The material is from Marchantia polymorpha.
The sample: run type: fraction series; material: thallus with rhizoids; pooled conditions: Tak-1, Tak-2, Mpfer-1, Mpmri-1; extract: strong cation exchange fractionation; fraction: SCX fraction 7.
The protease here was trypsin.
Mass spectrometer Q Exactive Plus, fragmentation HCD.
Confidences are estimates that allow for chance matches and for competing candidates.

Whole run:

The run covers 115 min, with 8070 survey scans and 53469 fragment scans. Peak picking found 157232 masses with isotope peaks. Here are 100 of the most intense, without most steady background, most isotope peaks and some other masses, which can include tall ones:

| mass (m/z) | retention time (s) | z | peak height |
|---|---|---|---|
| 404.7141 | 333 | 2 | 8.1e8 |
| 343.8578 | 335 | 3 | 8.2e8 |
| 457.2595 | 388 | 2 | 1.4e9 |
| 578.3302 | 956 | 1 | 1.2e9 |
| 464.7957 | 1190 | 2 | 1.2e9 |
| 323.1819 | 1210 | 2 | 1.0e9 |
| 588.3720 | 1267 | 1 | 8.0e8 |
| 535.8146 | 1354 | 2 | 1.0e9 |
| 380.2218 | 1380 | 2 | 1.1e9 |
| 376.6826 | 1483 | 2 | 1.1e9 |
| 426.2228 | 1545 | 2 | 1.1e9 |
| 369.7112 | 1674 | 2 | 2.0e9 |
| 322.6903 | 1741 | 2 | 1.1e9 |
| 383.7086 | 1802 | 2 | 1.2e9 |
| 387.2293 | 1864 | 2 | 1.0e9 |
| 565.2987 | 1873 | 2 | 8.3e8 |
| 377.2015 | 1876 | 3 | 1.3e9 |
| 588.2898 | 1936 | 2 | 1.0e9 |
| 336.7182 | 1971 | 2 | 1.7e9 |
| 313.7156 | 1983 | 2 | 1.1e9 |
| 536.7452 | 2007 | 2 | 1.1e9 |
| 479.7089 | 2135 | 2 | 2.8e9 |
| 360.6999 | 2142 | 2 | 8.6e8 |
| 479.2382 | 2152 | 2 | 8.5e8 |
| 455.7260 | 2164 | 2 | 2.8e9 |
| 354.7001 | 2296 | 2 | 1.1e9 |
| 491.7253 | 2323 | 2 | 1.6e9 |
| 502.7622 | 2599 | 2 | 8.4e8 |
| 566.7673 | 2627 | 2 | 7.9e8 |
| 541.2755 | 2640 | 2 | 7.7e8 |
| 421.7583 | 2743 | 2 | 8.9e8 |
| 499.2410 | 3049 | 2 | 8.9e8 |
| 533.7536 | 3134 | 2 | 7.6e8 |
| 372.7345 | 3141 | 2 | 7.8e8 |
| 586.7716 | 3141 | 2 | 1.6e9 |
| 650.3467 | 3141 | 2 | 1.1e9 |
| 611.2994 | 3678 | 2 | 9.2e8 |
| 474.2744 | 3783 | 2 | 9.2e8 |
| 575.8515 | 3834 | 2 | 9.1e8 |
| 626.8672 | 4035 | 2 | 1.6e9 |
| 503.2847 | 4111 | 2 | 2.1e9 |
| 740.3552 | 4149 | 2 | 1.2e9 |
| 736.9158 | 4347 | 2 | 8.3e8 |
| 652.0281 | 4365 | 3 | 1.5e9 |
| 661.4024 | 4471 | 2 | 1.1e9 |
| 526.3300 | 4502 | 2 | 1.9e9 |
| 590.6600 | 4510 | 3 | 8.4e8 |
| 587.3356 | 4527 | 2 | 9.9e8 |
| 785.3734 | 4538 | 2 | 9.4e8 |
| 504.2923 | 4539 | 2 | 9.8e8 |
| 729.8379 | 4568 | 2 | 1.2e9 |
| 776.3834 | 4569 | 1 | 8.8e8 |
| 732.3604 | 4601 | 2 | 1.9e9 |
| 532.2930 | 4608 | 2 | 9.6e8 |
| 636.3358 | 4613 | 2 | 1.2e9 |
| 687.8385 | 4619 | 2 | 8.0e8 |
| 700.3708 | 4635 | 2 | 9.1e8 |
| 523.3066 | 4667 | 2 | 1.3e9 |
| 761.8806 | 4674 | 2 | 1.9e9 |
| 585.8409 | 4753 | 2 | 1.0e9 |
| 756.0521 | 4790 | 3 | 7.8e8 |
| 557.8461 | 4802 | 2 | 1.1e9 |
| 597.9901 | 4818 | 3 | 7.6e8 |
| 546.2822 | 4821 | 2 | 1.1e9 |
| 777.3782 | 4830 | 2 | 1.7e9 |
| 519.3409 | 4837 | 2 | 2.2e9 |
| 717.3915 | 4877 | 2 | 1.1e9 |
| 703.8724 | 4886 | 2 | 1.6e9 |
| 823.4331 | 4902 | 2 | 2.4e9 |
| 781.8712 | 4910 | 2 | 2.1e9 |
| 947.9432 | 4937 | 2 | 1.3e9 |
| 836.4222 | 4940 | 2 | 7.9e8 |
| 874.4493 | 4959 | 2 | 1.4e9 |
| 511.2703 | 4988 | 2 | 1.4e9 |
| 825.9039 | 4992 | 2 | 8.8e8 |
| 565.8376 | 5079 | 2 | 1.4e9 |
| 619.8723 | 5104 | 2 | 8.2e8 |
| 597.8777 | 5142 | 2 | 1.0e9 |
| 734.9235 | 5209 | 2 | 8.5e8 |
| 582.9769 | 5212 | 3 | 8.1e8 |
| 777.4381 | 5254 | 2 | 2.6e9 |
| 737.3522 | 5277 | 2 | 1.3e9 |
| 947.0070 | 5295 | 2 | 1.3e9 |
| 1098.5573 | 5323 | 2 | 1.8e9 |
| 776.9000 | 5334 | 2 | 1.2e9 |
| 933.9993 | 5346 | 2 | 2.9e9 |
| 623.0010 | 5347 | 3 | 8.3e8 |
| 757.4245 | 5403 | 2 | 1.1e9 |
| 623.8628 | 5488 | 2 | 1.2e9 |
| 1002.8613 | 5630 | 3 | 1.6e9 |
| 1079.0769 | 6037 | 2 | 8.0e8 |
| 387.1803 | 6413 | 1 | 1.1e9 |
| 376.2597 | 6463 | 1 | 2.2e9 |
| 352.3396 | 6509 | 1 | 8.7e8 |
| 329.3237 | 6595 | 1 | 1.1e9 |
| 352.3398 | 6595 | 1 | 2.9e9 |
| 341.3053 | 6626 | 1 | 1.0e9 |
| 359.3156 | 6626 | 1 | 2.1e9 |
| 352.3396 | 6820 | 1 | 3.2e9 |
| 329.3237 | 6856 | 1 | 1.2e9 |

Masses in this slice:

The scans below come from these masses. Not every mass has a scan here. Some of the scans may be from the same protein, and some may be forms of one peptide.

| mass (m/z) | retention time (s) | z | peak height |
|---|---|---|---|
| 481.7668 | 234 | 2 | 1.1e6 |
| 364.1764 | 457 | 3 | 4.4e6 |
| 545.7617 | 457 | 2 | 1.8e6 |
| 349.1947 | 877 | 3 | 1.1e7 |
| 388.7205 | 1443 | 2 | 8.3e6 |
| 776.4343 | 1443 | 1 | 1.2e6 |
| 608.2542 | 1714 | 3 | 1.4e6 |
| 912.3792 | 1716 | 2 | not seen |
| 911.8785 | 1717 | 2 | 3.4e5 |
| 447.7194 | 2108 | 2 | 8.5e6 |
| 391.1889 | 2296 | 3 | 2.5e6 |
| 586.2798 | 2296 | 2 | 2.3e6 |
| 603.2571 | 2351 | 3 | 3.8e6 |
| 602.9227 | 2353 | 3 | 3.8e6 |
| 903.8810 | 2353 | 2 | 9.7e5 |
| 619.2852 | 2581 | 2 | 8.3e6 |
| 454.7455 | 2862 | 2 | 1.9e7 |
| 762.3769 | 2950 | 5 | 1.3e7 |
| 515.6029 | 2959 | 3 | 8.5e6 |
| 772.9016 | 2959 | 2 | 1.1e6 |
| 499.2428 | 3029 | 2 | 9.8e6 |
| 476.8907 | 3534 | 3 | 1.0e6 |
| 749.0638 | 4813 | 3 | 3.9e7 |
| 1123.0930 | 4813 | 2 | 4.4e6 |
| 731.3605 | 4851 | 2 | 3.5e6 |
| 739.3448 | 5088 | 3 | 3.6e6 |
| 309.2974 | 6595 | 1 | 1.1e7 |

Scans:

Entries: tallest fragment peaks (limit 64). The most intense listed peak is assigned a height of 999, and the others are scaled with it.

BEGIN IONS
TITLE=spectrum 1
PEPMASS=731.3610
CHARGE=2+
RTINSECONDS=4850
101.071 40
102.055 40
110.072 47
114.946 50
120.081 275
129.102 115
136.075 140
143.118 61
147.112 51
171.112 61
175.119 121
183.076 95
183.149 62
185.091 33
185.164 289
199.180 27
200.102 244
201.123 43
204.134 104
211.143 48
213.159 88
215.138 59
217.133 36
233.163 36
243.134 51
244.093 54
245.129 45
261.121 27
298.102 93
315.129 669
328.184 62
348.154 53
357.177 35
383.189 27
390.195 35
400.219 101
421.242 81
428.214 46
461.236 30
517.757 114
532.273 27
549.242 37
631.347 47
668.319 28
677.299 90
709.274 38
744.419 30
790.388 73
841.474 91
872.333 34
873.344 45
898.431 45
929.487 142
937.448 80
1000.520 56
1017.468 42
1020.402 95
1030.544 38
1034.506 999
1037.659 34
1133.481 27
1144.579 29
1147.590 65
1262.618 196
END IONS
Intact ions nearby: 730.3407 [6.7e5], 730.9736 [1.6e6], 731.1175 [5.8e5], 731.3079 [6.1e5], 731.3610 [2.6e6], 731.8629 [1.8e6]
Sequences that fit:
1. AQDLPFIQNMER, probability 99%
Protein: Conserved oligomeric Golgi complex subunit 2 (AXG93_2852s1110, A0A176WM95)
Peak identities:
1034.506 y8
315.129 b3
120.081 imm F
200.102 b2
1262.618 y10
175.119 y1
517.757 y8++
400.219 a4
183.076 b2-NH3
298.102 b3-NH3
677.299 y5
937.448 y7
790.388 y6
1147.590 y9
183.149 int LP-CO
244.093 int QD
211.143 int LP
428.214 b4
245.129 int PF
101.071 imm Q
102.055 imm E
549.242 y4
217.133 int PF-CO
357.177 int QDL

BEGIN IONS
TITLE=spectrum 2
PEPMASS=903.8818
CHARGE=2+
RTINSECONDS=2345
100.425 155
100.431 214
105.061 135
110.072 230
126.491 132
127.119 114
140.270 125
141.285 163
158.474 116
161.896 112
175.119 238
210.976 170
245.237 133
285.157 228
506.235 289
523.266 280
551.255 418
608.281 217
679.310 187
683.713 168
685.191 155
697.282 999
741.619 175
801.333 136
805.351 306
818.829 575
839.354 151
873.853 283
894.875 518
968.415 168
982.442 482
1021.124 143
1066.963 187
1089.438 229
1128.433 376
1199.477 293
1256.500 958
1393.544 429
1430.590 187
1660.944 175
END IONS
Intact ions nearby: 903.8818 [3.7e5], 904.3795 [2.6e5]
Sequences that fit:
1. AVNEHGAC(cam)YSPDEMAR, probability 99%
Protein: Adenylyl-sulfate kinase (AXG93_1774s1240, A0A176W1S9)
Peak identities:
697.282 y12++
1256.500 y11
818.829 y14++
894.875 p-H2O++
1393.544 y12
551.255 b5
1128.433 y9
805.351 y7
1199.477 y10
506.235 y4
175.119 y1
110.072 imm H
1089.438 b10
285.157 b3
608.281 b6
679.310 b7
1430.590 b13
968.415 y8
839.354 b8

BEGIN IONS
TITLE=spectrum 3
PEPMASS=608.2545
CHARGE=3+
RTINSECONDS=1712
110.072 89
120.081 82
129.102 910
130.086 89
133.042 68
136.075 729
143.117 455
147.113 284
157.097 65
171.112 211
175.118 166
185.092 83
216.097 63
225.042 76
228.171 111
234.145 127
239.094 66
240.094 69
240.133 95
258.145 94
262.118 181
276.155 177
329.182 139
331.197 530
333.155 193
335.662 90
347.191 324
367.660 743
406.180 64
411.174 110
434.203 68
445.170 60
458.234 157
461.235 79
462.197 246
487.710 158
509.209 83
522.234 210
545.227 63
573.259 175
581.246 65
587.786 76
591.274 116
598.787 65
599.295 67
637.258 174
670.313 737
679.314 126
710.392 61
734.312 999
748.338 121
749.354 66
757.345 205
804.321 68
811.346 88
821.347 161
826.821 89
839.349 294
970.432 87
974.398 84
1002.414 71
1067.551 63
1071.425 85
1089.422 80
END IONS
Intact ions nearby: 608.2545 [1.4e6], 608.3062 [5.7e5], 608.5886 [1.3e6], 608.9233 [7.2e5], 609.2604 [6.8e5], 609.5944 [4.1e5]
Against scan 2, this peptide measures about 15.99 Da heavier. The peaks in common include that scan's b7, b8, b10 and y1. Moved by the same mass, divided by the ion's charge: that scan's y4 to 522.234, y7 to 821.347, y14++ to 826.821.
Sequences that fit:
1. AVNEHGAC(cam)YSPDEM(ox)AR, probability 99%
Protein: Adenylyl-sulfate kinase (AXG93_1774s1240, A0A176W1S9)
Peak identities:
734.312 y6
367.660 y6++
670.313 y6-CH4SO
136.075 imm Y
143.117 a2
839.349 b8
171.112 b2
522.234 y4
757.345 y7-CH4SO
573.259 y5-CH4SO
637.258 y5
175.118 y1
821.347 y7
458.234 y4-CH4SO
679.314 b7
411.174 y7++
335.662 y6-CH4SO++
110.072 imm H
826.821 y14++
811.346 a8
1071.425 b10-H2O
185.092 int SP
1089.422 b10
1002.414 b9
133.042 imm C(cam)
804.321 y7-NH3
157.097 int SP-CO
545.227 b10++

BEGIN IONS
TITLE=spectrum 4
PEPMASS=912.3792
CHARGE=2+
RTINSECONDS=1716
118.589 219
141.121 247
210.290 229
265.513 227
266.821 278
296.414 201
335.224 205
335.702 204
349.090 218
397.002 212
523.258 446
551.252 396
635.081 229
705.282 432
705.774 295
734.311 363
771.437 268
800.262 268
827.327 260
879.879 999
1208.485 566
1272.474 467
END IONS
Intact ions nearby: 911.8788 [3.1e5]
Sequences that fit:
1. AVNEHGAC(cam)YSPDEM(ox)AR as its M+1 isotope, probability 60%
Protein: Adenylyl-sulfate kinase (AXG93_1774s1240, A0A176W1S9), if the peptide is right
Peak identities:
879.879 p-CH4SO++
1272.474 y11
523.258 a5
705.282 y12++
551.252 b5
734.311 y6

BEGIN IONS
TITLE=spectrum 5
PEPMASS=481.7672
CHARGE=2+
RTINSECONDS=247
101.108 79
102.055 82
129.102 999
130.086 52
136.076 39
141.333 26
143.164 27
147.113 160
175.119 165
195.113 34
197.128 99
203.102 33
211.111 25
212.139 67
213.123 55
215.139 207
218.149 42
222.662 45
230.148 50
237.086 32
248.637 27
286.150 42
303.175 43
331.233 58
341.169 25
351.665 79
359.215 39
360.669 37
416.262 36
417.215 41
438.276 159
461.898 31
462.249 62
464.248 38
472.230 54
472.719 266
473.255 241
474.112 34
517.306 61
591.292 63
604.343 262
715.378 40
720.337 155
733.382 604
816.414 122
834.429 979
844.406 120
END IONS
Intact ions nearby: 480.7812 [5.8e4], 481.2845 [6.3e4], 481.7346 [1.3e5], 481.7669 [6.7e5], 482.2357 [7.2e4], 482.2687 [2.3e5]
Sequences that fit:
1. KTESTLQR, probability 99%
Protein: Conserved oligomeric Golgi complex subunit 2 (AXG93_2852s1110, A0A176WM95)
Peak identities:
834.429 y7
733.382 y6
604.343 y5
473.255 p-NH3++
215.139 int TL
175.119 y1
816.414 y7-H2O
197.128 int TL-H2O
102.055 imm E
101.108 a1
212.139 b2-H2O
517.306 y4
213.123 b2-NH3
230.148 b2
303.175 y2
286.150 y2-NH3
715.378 y6-H2O
416.262 y3

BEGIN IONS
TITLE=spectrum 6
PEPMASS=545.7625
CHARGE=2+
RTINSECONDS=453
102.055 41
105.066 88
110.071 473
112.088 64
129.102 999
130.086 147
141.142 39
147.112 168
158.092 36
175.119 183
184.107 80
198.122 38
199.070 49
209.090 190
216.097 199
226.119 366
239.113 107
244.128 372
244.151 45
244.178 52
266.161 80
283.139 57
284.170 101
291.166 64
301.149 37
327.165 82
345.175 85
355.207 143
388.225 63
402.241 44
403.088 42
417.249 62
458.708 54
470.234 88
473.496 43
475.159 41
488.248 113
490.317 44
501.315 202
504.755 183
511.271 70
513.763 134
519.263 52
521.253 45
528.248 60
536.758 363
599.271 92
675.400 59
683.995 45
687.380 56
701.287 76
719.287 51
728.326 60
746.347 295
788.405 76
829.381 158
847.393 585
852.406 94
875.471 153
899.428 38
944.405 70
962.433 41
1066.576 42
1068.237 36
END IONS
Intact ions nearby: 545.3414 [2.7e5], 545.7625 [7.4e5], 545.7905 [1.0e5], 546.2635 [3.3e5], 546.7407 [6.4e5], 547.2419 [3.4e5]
Sequences that fit:
1. DKTFEDAHK, probability 99%
Protein: Probable enoyl-CoA hydratase, mitochondrial (Mp_6g19510, A0AAF6BTU4)
Peak identities:
129.102 y1-H2O
847.393 y7
110.071 imm H
244.128 b2
226.119 b2-H2O
536.758 p-H2O++
746.347 y6
147.112 y1
829.381 y7-H2O
130.086 y1-NH3
355.207 y3
488.248 y8++
284.170 y2
599.271 y5
470.234 y4
345.175 b3
327.165 b3-H2O
266.161 y2-H2O
944.405 b8
728.326 y6-H2O
719.287 b6-NH3
102.055 imm E

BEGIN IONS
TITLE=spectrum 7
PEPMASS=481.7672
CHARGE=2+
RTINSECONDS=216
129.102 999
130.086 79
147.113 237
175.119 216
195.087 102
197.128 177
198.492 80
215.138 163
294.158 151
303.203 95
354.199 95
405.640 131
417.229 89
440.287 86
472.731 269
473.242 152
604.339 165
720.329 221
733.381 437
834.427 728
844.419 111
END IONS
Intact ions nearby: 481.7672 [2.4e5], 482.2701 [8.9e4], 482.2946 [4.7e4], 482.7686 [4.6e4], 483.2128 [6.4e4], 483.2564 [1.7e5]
Same precursor as scan 5. Shared peaks include scan 5's y1, y5, y6 and y7.
Sequences that fit:
1. KTESTLQR, probability 99%
Protein: Conserved oligomeric Golgi complex subunit 2 (AXG93_2852s1110, A0A176WM95)
Peak identities:
834.427 y7
733.381 y6
175.119 y1
604.339 y5
294.158 y5-NH3++

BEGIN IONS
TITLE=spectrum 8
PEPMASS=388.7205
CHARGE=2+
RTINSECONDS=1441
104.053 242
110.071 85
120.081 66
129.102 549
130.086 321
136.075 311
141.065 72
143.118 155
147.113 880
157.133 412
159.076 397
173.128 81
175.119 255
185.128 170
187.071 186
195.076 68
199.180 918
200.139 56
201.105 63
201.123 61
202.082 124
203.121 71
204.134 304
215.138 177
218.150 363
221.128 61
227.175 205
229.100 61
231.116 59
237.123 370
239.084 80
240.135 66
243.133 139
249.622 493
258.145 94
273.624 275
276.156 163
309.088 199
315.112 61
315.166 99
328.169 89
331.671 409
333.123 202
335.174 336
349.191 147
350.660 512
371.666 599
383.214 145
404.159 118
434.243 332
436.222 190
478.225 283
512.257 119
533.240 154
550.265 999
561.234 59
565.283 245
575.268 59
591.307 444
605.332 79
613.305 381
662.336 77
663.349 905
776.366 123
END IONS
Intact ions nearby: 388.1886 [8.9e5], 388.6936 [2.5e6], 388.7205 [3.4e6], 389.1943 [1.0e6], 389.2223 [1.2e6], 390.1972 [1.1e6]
Sequences that fit:
1. ILNSMAK, probability 98%
Protein: Adenylyl-sulfate kinase (AXG93_1774s1240, A0A176W1S9)
Peak identities:
550.265 y5
199.180 a2
663.349 y6
147.113 y1
129.102 y1-H2O
613.305 b6-NH3
218.150 y2
130.086 y1-NH3
104.053 imm M
227.175 b2
333.123 int NSM
436.222 y4
533.240 y5-NH3
349.191 y3
404.159 int NSMA
315.166 int LNS
315.112 int NSM-H2O
201.123 y2-NH3
200.139 y2-H2O
Probable second peptide in the scan: NPMVMGK [z=2] - y2 204.134, y3 335.174, y4 434.243, y5 565.283, y6 662.336

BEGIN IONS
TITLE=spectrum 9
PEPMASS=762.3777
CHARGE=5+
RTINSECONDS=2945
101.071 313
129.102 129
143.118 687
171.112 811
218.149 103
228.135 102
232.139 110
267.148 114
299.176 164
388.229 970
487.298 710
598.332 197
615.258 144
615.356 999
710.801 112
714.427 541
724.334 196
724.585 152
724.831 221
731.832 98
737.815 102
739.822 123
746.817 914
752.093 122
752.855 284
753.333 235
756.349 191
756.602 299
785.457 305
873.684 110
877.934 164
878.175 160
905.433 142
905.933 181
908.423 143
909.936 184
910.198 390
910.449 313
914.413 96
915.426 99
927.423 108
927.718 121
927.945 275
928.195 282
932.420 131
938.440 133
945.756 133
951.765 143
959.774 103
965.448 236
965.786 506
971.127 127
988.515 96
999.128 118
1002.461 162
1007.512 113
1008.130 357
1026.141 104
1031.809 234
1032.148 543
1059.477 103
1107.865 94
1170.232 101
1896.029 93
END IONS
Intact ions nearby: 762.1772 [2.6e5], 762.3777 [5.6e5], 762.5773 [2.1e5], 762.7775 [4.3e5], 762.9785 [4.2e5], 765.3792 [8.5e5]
Sequences that fit: no reliable match

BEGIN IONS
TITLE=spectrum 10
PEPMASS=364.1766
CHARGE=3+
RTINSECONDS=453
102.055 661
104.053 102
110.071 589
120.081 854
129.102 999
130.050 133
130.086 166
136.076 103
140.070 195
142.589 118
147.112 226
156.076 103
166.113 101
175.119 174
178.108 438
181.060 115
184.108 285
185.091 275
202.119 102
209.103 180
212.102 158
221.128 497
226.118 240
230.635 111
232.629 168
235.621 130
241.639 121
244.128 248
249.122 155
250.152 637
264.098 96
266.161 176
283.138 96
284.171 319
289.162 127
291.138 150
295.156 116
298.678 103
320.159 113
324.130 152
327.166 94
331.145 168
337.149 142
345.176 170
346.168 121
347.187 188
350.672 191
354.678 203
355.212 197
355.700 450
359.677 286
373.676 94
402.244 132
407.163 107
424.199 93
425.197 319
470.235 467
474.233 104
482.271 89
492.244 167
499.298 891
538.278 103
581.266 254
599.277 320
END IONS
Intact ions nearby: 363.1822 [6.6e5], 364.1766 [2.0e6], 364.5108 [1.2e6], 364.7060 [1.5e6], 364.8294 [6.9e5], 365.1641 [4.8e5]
The same neutral mass as scan 6, at another charge and at about the same time. Recurring here: scan 6's b2, b3, y1, y2, y3, y4 and y5.
Sequences that fit:
1. DKTFEDAHK, probability 99%
Protein: Probable enoyl-CoA hydratase, mitochondrial (Mp_6g19510, A0AAF6BTU4)
Peak identities:
129.102 y1-H2O
120.081 imm F
102.055 imm E
110.071 imm H
470.235 y4
178.108 y3++
599.277 y5
284.171 y2
581.266 y5-H2O
244.128 b2
226.118 b2-H2O
147.112 y1
355.212 y3
266.161 y2-H2O
345.176 b3
492.244 b4
130.086 y1-NH3
324.130 int DAH
291.138 y5-H2O++
235.621 y4++
142.589 y2++
474.233 b4-H2O
373.676 y6++
327.166 b3-H2O
424.199 y7++

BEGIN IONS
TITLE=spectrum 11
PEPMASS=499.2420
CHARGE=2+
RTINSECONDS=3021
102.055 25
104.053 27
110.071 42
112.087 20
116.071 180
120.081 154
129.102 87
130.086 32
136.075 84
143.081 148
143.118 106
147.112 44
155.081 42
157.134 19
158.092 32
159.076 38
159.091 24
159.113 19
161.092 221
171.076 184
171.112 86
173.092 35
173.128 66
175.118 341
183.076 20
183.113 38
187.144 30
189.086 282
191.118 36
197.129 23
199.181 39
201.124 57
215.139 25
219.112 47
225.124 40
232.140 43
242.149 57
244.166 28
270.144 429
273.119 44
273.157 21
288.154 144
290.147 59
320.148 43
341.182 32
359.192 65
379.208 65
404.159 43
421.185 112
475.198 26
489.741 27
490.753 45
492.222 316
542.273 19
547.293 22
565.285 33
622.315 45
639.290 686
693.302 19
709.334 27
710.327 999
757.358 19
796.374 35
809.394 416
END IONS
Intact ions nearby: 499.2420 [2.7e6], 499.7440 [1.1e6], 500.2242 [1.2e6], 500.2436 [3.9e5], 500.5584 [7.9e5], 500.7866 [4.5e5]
Sequences that fit:
1. STVAFAMDR, probability 99%
Protein: Adenylyl-sulfate kinase (AXG93_1774s1240, A0A176W1S9)
Peak identities:
710.327 y6
639.290 y5
270.144 b3-H2O
809.394 y7
175.118 y1
492.222 y4
189.086 b2
161.092 a2
171.076 b2-H2O
120.081 imm F
288.154 b3
421.185 y3
143.118 int VA-CO
171.112 int VA
173.128 int TV-CO
359.192 b4
290.147 y2
201.124 int TV
219.112 int AF
273.119 y2-NH3
404.159 y3-NH3
320.148 y5++
183.113 int TV-H2O
191.118 int AF-CO
341.182 b4-H2O
158.092 y1-NH3
104.053 imm M
475.198 y4-NH3
112.087 imm R-NH3
693.302 y6-NH3
Probable second peptide in the scan: EASSGWFGR [z=2] - y2 232.140, y3 379.208, y4 565.285, y6 709.334, y7 796.374

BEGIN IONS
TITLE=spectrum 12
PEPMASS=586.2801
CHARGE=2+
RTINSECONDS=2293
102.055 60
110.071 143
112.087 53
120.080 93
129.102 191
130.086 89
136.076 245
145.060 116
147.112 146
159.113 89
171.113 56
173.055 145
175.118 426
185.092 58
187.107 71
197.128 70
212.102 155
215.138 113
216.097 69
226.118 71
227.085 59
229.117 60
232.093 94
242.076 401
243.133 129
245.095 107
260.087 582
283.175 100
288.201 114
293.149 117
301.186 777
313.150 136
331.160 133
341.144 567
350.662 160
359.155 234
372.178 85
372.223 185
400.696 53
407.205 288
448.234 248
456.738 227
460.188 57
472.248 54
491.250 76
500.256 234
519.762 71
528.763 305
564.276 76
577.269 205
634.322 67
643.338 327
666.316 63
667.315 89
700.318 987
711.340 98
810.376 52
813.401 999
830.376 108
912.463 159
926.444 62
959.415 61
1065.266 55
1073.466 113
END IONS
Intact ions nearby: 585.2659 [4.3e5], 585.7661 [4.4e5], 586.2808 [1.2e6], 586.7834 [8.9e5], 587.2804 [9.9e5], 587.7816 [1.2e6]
Sequences that fit:
1. DGSVIDHC(cam)LR, probability 99%
Protein: Conserved oligomeric Golgi complex subunit 2 (AXG93_2852s1110, A0A176WM95)
Peak identities:
813.401 y6
700.318 y5
260.087 b3
341.144 b4-H2O
175.118 y1
242.076 b3-H2O
528.763 y9++
407.205 y6++
448.234 y3
359.155 b4
500.256 y8++
456.738 y7++
577.269 p-H2O++
350.662 y5++
912.463 y7
173.055 b2
110.071 imm H
331.160 a4
145.060 a2
288.201 y2
232.093 a3
159.113 int SV-CO
491.250 y8-H2O++
187.107 int SV
519.762 y9-H2O++
229.117 int ID
112.087 imm R-NH3

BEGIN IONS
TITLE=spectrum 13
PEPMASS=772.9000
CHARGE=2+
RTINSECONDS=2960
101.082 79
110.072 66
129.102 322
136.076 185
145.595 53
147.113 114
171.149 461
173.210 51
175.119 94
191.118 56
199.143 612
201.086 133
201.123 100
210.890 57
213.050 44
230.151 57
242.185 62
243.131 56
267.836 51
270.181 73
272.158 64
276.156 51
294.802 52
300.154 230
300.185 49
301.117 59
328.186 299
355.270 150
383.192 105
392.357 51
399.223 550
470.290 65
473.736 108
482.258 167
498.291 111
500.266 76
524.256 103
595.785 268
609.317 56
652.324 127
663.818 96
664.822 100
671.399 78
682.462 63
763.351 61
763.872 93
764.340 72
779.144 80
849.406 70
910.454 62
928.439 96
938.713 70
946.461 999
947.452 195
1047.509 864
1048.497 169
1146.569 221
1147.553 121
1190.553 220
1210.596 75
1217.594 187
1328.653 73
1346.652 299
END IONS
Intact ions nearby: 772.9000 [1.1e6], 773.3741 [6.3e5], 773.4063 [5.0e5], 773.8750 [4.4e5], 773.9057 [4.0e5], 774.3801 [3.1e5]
Sequences that fit:
1. VVEAVTPTETFSHK, probability 99%
Protein: SSD domain-containing protein (Mp_6g18250, A0AAF6BTB2)
Peak identities:
946.461 y8
1047.509 y9
199.143 b2
399.223 b4
171.149 a2
129.102 y1-H2O
328.186 b3
1346.652 y12
300.154 int VEA
1146.569 y10
201.086 int EA
147.113 y1
498.291 b5
473.736 y8++
524.256 y9++
664.822 y12-H2O++
201.123 int VT
928.439 y8-H2O
500.266 y4-H2O
1328.653 y12-H2O
849.406 y7
110.072 imm H
272.158 int AVT
609.317 y11++

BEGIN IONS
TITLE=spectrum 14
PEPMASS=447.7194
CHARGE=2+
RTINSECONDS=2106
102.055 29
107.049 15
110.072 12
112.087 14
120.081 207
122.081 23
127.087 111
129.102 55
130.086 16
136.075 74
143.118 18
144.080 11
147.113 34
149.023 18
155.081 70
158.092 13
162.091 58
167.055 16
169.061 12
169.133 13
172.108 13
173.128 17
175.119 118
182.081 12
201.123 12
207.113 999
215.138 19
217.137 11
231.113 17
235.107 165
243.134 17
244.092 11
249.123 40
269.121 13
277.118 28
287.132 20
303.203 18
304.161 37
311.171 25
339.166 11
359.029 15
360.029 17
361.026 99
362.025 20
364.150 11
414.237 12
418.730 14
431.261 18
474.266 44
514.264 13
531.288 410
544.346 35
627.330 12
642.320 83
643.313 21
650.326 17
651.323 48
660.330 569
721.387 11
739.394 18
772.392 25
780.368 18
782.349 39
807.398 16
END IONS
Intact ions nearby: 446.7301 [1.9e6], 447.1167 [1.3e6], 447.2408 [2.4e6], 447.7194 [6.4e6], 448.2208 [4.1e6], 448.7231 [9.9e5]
Sequences that fit:
1. SFEGGLER, probability 99%
Protein: Conserved oligomeric Golgi complex subunit 2 (AXG93_2852s1110, A0A176WM95)
Peak identities:
207.113 a2
660.330 y6
531.288 y5
120.081 imm F
235.107 b2
175.119 y1
642.320 y6-H2O
474.266 y4
249.123 int FE-CO
304.161 y2
102.055 imm E
277.118 int FE
287.132 y2-NH3
215.138 int LE-CO
243.134 int LE
807.398 y7
112.087 imm R-NH3
514.264 y5-NH3
158.092 y1-NH3
244.092 int EGG
364.150 b3

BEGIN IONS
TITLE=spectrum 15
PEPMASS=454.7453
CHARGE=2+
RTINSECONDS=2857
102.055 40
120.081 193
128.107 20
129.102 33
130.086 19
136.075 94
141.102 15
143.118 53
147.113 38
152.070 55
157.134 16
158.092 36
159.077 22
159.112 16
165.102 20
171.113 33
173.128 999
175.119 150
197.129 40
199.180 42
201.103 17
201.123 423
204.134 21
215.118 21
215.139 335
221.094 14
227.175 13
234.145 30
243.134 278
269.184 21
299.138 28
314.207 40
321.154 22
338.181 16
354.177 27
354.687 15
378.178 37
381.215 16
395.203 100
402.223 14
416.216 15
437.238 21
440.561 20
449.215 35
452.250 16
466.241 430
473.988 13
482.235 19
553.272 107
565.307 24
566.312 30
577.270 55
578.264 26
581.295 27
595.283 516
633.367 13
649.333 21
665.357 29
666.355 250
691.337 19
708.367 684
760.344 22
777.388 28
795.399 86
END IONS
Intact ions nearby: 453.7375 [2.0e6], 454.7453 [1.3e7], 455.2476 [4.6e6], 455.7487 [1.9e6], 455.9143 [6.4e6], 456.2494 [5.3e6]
Sequences that fit:
1. SLLEAGYR, probability 99%
Protein: NAD-dependent epimerase/dehydratase domain-containing protein (AXG93_815s1630, A0A176W0A0)
Peak identities:
173.128 a2
708.367 y6
595.283 y5
466.241 y4
201.123 b2
215.139 int LE-CO
243.134 int LE
175.119 y1
395.203 y3
136.075 imm Y
577.270 y5-H2O
199.180 int LL-CO
314.207 b3
102.055 imm E
378.178 y3-NH3
158.092 y1-NH3
449.215 y4-NH3
321.154 y2-NH3
691.337 y6-NH3
338.181 y2
354.687 y6++
221.094 int GY
402.223 y7-H2O++
227.175 int LL

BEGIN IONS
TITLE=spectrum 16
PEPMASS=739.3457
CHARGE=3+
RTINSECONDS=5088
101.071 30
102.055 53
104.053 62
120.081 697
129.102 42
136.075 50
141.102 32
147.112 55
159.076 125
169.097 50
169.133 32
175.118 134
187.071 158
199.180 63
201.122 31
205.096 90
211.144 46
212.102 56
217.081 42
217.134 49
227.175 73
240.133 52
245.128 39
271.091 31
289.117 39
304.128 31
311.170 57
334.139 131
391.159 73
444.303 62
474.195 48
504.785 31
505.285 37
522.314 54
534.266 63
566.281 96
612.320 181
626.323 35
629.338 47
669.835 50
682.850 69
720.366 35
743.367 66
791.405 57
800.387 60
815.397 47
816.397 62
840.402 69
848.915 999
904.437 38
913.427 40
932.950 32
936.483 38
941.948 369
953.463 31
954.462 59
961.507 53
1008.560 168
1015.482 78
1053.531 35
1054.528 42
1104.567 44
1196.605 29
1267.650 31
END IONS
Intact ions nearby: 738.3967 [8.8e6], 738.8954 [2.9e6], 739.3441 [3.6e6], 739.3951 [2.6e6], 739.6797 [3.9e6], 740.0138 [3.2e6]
Sequences that fit:
1. DAFGEPNFDTEAYISDLRR, probability 99%
Protein: Conserved oligomeric Golgi complex subunit 2 (AXG93_2852s1110, A0A176WM95)
Peak identities:
848.915 y14++
120.081 imm F
941.948 y16++
612.320 y10++
187.071 b2
175.118 y1
334.139 b3
159.076 a2
205.096 int FG
1015.482 y17++
391.159 b4
840.402 y14-NH3++
743.367 y12++
444.303 y3
800.387 y13++
212.102 int PN
102.055 imm E
136.075 imm Y
669.835 y11++
474.195 int PNFD
629.338 y5-NH3
1104.567 y9-H2O
217.081 int DT
904.437 y15-H2O++
932.950 y16-H2O++
201.122 int IS

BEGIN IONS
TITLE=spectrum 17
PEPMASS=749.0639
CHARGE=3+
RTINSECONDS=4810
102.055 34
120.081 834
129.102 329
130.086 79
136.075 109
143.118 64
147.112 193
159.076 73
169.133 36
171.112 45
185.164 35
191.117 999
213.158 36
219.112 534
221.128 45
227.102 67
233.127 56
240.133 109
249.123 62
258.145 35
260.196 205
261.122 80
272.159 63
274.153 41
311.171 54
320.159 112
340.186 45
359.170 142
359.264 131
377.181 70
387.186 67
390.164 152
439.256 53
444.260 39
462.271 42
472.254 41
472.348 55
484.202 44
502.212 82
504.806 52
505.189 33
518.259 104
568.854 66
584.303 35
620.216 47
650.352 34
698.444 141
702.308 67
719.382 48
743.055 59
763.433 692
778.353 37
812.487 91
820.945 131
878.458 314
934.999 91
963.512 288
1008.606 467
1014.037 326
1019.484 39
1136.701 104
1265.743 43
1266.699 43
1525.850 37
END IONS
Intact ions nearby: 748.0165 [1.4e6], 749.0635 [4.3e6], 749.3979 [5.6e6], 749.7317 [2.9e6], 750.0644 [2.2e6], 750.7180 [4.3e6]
Sequences that fit:
1. AFTGIDDPYEKPVNPEIVIK, probability 99%
Protein: Adenylyl-sulfate kinase (AXG93_1774s1240, A0A176W1S9)
Peak identities:
191.117 a2
120.081 imm F
763.433 y13++
219.112 b2
1008.606 y9
129.102 y1-H2O
1014.037 y18++
878.458 y15++
963.512 y17++
260.196 y2
147.112 y1
390.164 int PYE
359.170 b4-H2O
698.444 y6
359.264 y3
820.945 y14++
320.159 b3
136.075 imm Y
240.133 int EK-H2O
1136.701 y10
518.259 int PYEK
812.487 y7
934.999 y16++
261.122 int PY
130.086 y1-NH3
159.076 int TG
377.181 b4
702.308 b7-H2O
387.186 int TGID
227.102 int PE
568.854 y10++
143.118 int GI-CO
272.159 int TGI
249.123 int FT
743.055 p-H2O+++
233.127 int PY-CO
472.348 y4
311.171 int PVN
439.256 int PEIV
504.806 y9++
340.186 int PEI
221.128 int FT-CO
171.112 int GI
1265.743 y11
472.254 b5-H2O
1525.850 y13
213.158 int IV
185.164 int IV-CO
258.145 int EK
102.055 imm E
650.352 int PVNPEI
505.189 int DPYE

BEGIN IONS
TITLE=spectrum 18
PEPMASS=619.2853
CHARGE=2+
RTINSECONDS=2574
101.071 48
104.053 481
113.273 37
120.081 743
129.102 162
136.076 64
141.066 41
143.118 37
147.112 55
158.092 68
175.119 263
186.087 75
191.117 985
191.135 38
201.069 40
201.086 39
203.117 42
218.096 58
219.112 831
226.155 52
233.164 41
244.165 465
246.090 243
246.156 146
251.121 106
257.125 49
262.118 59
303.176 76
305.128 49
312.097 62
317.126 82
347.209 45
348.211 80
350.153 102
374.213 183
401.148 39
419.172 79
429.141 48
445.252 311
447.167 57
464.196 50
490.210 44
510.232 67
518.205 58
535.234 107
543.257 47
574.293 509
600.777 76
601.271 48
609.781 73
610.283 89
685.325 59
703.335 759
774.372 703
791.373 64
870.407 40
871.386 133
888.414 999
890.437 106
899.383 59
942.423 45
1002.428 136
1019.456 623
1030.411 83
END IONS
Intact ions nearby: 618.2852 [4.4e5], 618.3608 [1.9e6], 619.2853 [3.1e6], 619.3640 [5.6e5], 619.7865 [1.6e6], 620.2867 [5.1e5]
Sequences that fit:
1. AFMNAEEAAQR, probability 99%
Protein: Probable enoyl-CoA hydratase, mitochondrial (Mp_6g19510, A0AAF6BTU4)
Peak identities:
888.414 y8
191.117 a2
219.112 b2
703.335 y6
120.081 imm F
774.372 y7
1019.456 y9
574.293 y5
104.053 imm M
445.252 y4
175.119 y1
246.090 int MN
374.213 y3
1002.428 y9-NH3
871.386 y8-NH3
535.234 b5
350.153 b3
610.283 p-H2O++
317.126 int MNA
303.176 y2
186.087 int NA
158.092 y1-NH3
510.232 y9++
685.325 y6-H2O
218.096 int MN-CO
518.205 b5-NH3
447.167 b4-NH3
464.196 b4
101.071 imm Q
870.407 y8-H2O
201.086 int AE

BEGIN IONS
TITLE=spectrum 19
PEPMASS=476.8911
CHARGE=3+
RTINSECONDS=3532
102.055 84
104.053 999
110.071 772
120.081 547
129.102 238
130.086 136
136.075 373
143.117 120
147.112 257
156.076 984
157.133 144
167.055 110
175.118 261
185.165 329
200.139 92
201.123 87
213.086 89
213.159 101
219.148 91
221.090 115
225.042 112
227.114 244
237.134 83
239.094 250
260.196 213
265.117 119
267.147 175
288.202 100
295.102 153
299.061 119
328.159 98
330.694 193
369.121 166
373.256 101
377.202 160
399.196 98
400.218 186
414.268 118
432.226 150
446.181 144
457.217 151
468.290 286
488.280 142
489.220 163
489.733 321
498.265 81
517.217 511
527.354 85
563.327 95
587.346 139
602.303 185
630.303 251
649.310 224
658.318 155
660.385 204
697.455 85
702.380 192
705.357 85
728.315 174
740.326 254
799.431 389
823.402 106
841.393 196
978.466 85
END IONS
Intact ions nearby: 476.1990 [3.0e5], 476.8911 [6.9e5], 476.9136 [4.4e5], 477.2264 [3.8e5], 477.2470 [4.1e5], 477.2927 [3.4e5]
Sequences that fit:
1. MGYVHIDDVATAH, probability 99%
Protein: NAD-dependent epimerase/dehydratase domain-containing protein (AXG93_815s1630, A0A176W0A0)
Peak identities:
104.053 imm M
156.076 y1
110.071 imm H
136.075 imm Y
489.733 y9++
227.114 y2
649.310 y12++
841.393 y8
728.315 y7
457.217 int GYVH
823.402 y8-H2O
399.196 y4
328.159 y3
978.466 y9
498.265 y5

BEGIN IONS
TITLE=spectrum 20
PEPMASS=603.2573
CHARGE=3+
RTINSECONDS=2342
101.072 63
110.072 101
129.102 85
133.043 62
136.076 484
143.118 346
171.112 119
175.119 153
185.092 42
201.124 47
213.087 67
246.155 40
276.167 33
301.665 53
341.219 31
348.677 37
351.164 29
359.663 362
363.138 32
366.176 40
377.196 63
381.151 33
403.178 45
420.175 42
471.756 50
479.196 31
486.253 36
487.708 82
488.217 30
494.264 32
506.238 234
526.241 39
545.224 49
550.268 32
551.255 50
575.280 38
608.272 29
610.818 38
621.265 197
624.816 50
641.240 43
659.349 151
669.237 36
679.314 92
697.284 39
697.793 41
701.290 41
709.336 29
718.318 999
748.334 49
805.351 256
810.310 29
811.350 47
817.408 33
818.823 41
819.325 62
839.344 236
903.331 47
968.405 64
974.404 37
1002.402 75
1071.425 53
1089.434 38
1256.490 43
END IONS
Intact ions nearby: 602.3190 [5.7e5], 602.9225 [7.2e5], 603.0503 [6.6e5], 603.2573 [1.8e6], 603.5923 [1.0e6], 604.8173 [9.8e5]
Sequences that fit:
1. AVNEHGAC(cam)YSPDEMAR as its M+1 isotope, probability 99%
Protein: Adenylyl-sulfate kinase (AXG93_1774s1240, A0A176W1S9)
Peak identities:
718.318 y6
136.076 imm Y
359.663 y6++
143.118 a2
805.351 y7
839.344 b8
506.238 y4
621.265 y5
175.119 y1
171.112 b2
110.072 imm H
679.314 b7
1002.402 b9
213.087 int PD
968.405 y8
377.196 y3
133.043 imm C(cam)
819.325 y14++ M+1
1071.425 b10-H2O
551.255 b5
545.224 b10++
811.350 a8
403.178 y7++
1256.490 y11
420.175 b8++
185.092 int SP
701.290 y6-NH3
818.823 y14++
246.155 y2
697.284 y12++
1089.434 b10
381.151 int NEH
363.138 int NEH-H2O
608.272 b6
810.310 y14-NH3++

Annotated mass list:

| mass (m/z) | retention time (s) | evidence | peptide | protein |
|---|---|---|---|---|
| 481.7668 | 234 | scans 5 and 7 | KTESTLQR | Conserved oligomeric Golgi complex subunit 2 (A0A176WM95) |
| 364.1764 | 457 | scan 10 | DKTFEDAHK | Probable enoyl-CoA hydratase, mitochondrial (A0AAF6BTU4) |
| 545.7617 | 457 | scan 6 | DKTFEDAHK | Probable enoyl-CoA hydratase, mitochondrial (A0AAF6BTU4) |
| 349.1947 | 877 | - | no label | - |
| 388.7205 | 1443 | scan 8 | ILNSMAK | Adenylyl-sulfate kinase (A0A176W1S9) |
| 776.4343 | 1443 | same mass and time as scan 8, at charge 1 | ILNSMAK | Adenylyl-sulfate kinase (A0A176W1S9) |
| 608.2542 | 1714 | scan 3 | AVNEHGAC(cam)YSPDEM(ox)AR | Adenylyl-sulfate kinase (A0A176W1S9) |
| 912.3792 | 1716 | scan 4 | AVNEHGAC(cam)YSPDEM(ox)AR as its M+1 isotope (uncertain) | Adenylyl-sulfate kinase (A0A176W1S9), if the peptide is right |
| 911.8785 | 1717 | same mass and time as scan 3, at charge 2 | AVNEHGAC(cam)YSPDEM(ox)AR | Adenylyl-sulfate kinase (A0A176W1S9) |
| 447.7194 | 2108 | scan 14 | SFEGGLER | Conserved oligomeric Golgi complex subunit 2 (A0A176WM95) |
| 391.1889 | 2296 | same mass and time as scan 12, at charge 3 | DGSVIDHC(cam)LR | Conserved oligomeric Golgi complex subunit 2 (A0A176WM95) |
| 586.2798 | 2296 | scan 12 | DGSVIDHC(cam)LR | Conserved oligomeric Golgi complex subunit 2 (A0A176WM95) |
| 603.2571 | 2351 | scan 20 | AVNEHGAC(cam)YSPDEMAR as its M+1 isotope | Adenylyl-sulfate kinase (A0A176W1S9) |
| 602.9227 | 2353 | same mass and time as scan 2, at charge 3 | AVNEHGAC(cam)YSPDEMAR | Adenylyl-sulfate kinase (A0A176W1S9) |
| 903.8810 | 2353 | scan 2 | AVNEHGAC(cam)YSPDEMAR | Adenylyl-sulfate kinase (A0A176W1S9) |
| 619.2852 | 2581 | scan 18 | AFMNAEEAAQR | Probable enoyl-CoA hydratase, mitochondrial (A0AAF6BTU4) |
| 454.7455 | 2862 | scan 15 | SLLEAGYR | NAD-dependent epimerase/dehydratase domain-containing protein (A0A176W0A0) |
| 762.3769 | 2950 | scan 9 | no label | - |
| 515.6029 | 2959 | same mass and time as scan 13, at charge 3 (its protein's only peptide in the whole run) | VVEAVTPTETFSHK | SSD domain-containing protein (A0AAF6BTB2) (rests on one peptide) |
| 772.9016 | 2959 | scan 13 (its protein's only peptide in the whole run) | VVEAVTPTETFSHK | SSD domain-containing protein (A0AAF6BTB2) (rests on one peptide) |
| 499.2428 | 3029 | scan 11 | STVAFAMDR | Adenylyl-sulfate kinase (A0A176W1S9) |
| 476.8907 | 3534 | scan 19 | MGYVHIDDVATAH | NAD-dependent epimerase/dehydratase domain-containing protein (A0A176W0A0) |
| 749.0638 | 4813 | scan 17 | AFTGIDDPYEKPVNPEIVIK | Adenylyl-sulfate kinase (A0A176W1S9) |
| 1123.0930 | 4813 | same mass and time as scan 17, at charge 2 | AFTGIDDPYEKPVNPEIVIK | Adenylyl-sulfate kinase (A0A176W1S9) |
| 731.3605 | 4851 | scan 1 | AQDLPFIQNMER | Conserved oligomeric Golgi complex subunit 2 (A0A176WM95) |
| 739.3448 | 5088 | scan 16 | DAFGEPNFDTEAYISDLRR | Conserved oligomeric Golgi complex subunit 2 (A0A176WM95) |
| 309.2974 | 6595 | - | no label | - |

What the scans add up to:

- Scans 1, 5, 7, 12, 14 and 16: 5 peptides of Conserved oligomeric Golgi complex subunit 2 (AXG93_2852s1110, A0A176WM95). These scans cover residues 36-54, 250-261, 277-284, 286-295 and 741-748 of its 820 residues.
- Scans 2, 3, 8, 11, 17 and 20: 4 peptides of Adenylyl-sulfate kinase (AXG93_1774s1240, A0A176W1S9). These scans cover residues 26-41 and 142-177 of its 283 residues. Scan 4 may belong here too.
- Scans 6, 10 and 18: 2 peptides of Probable enoyl-CoA hydratase, mitochondrial (Mp_6g19510, A0AAF6BTU4). These scans cover residues 170-178 and 262-272 of its 358 residues.
- Scans 15 and 19: 2 peptides of NAD-dependent epimerase/dehydratase domain-containing protein (AXG93_815s1630, A0A176W0A0). These scans cover residues 30-37 and 230-242 of its 327 residues.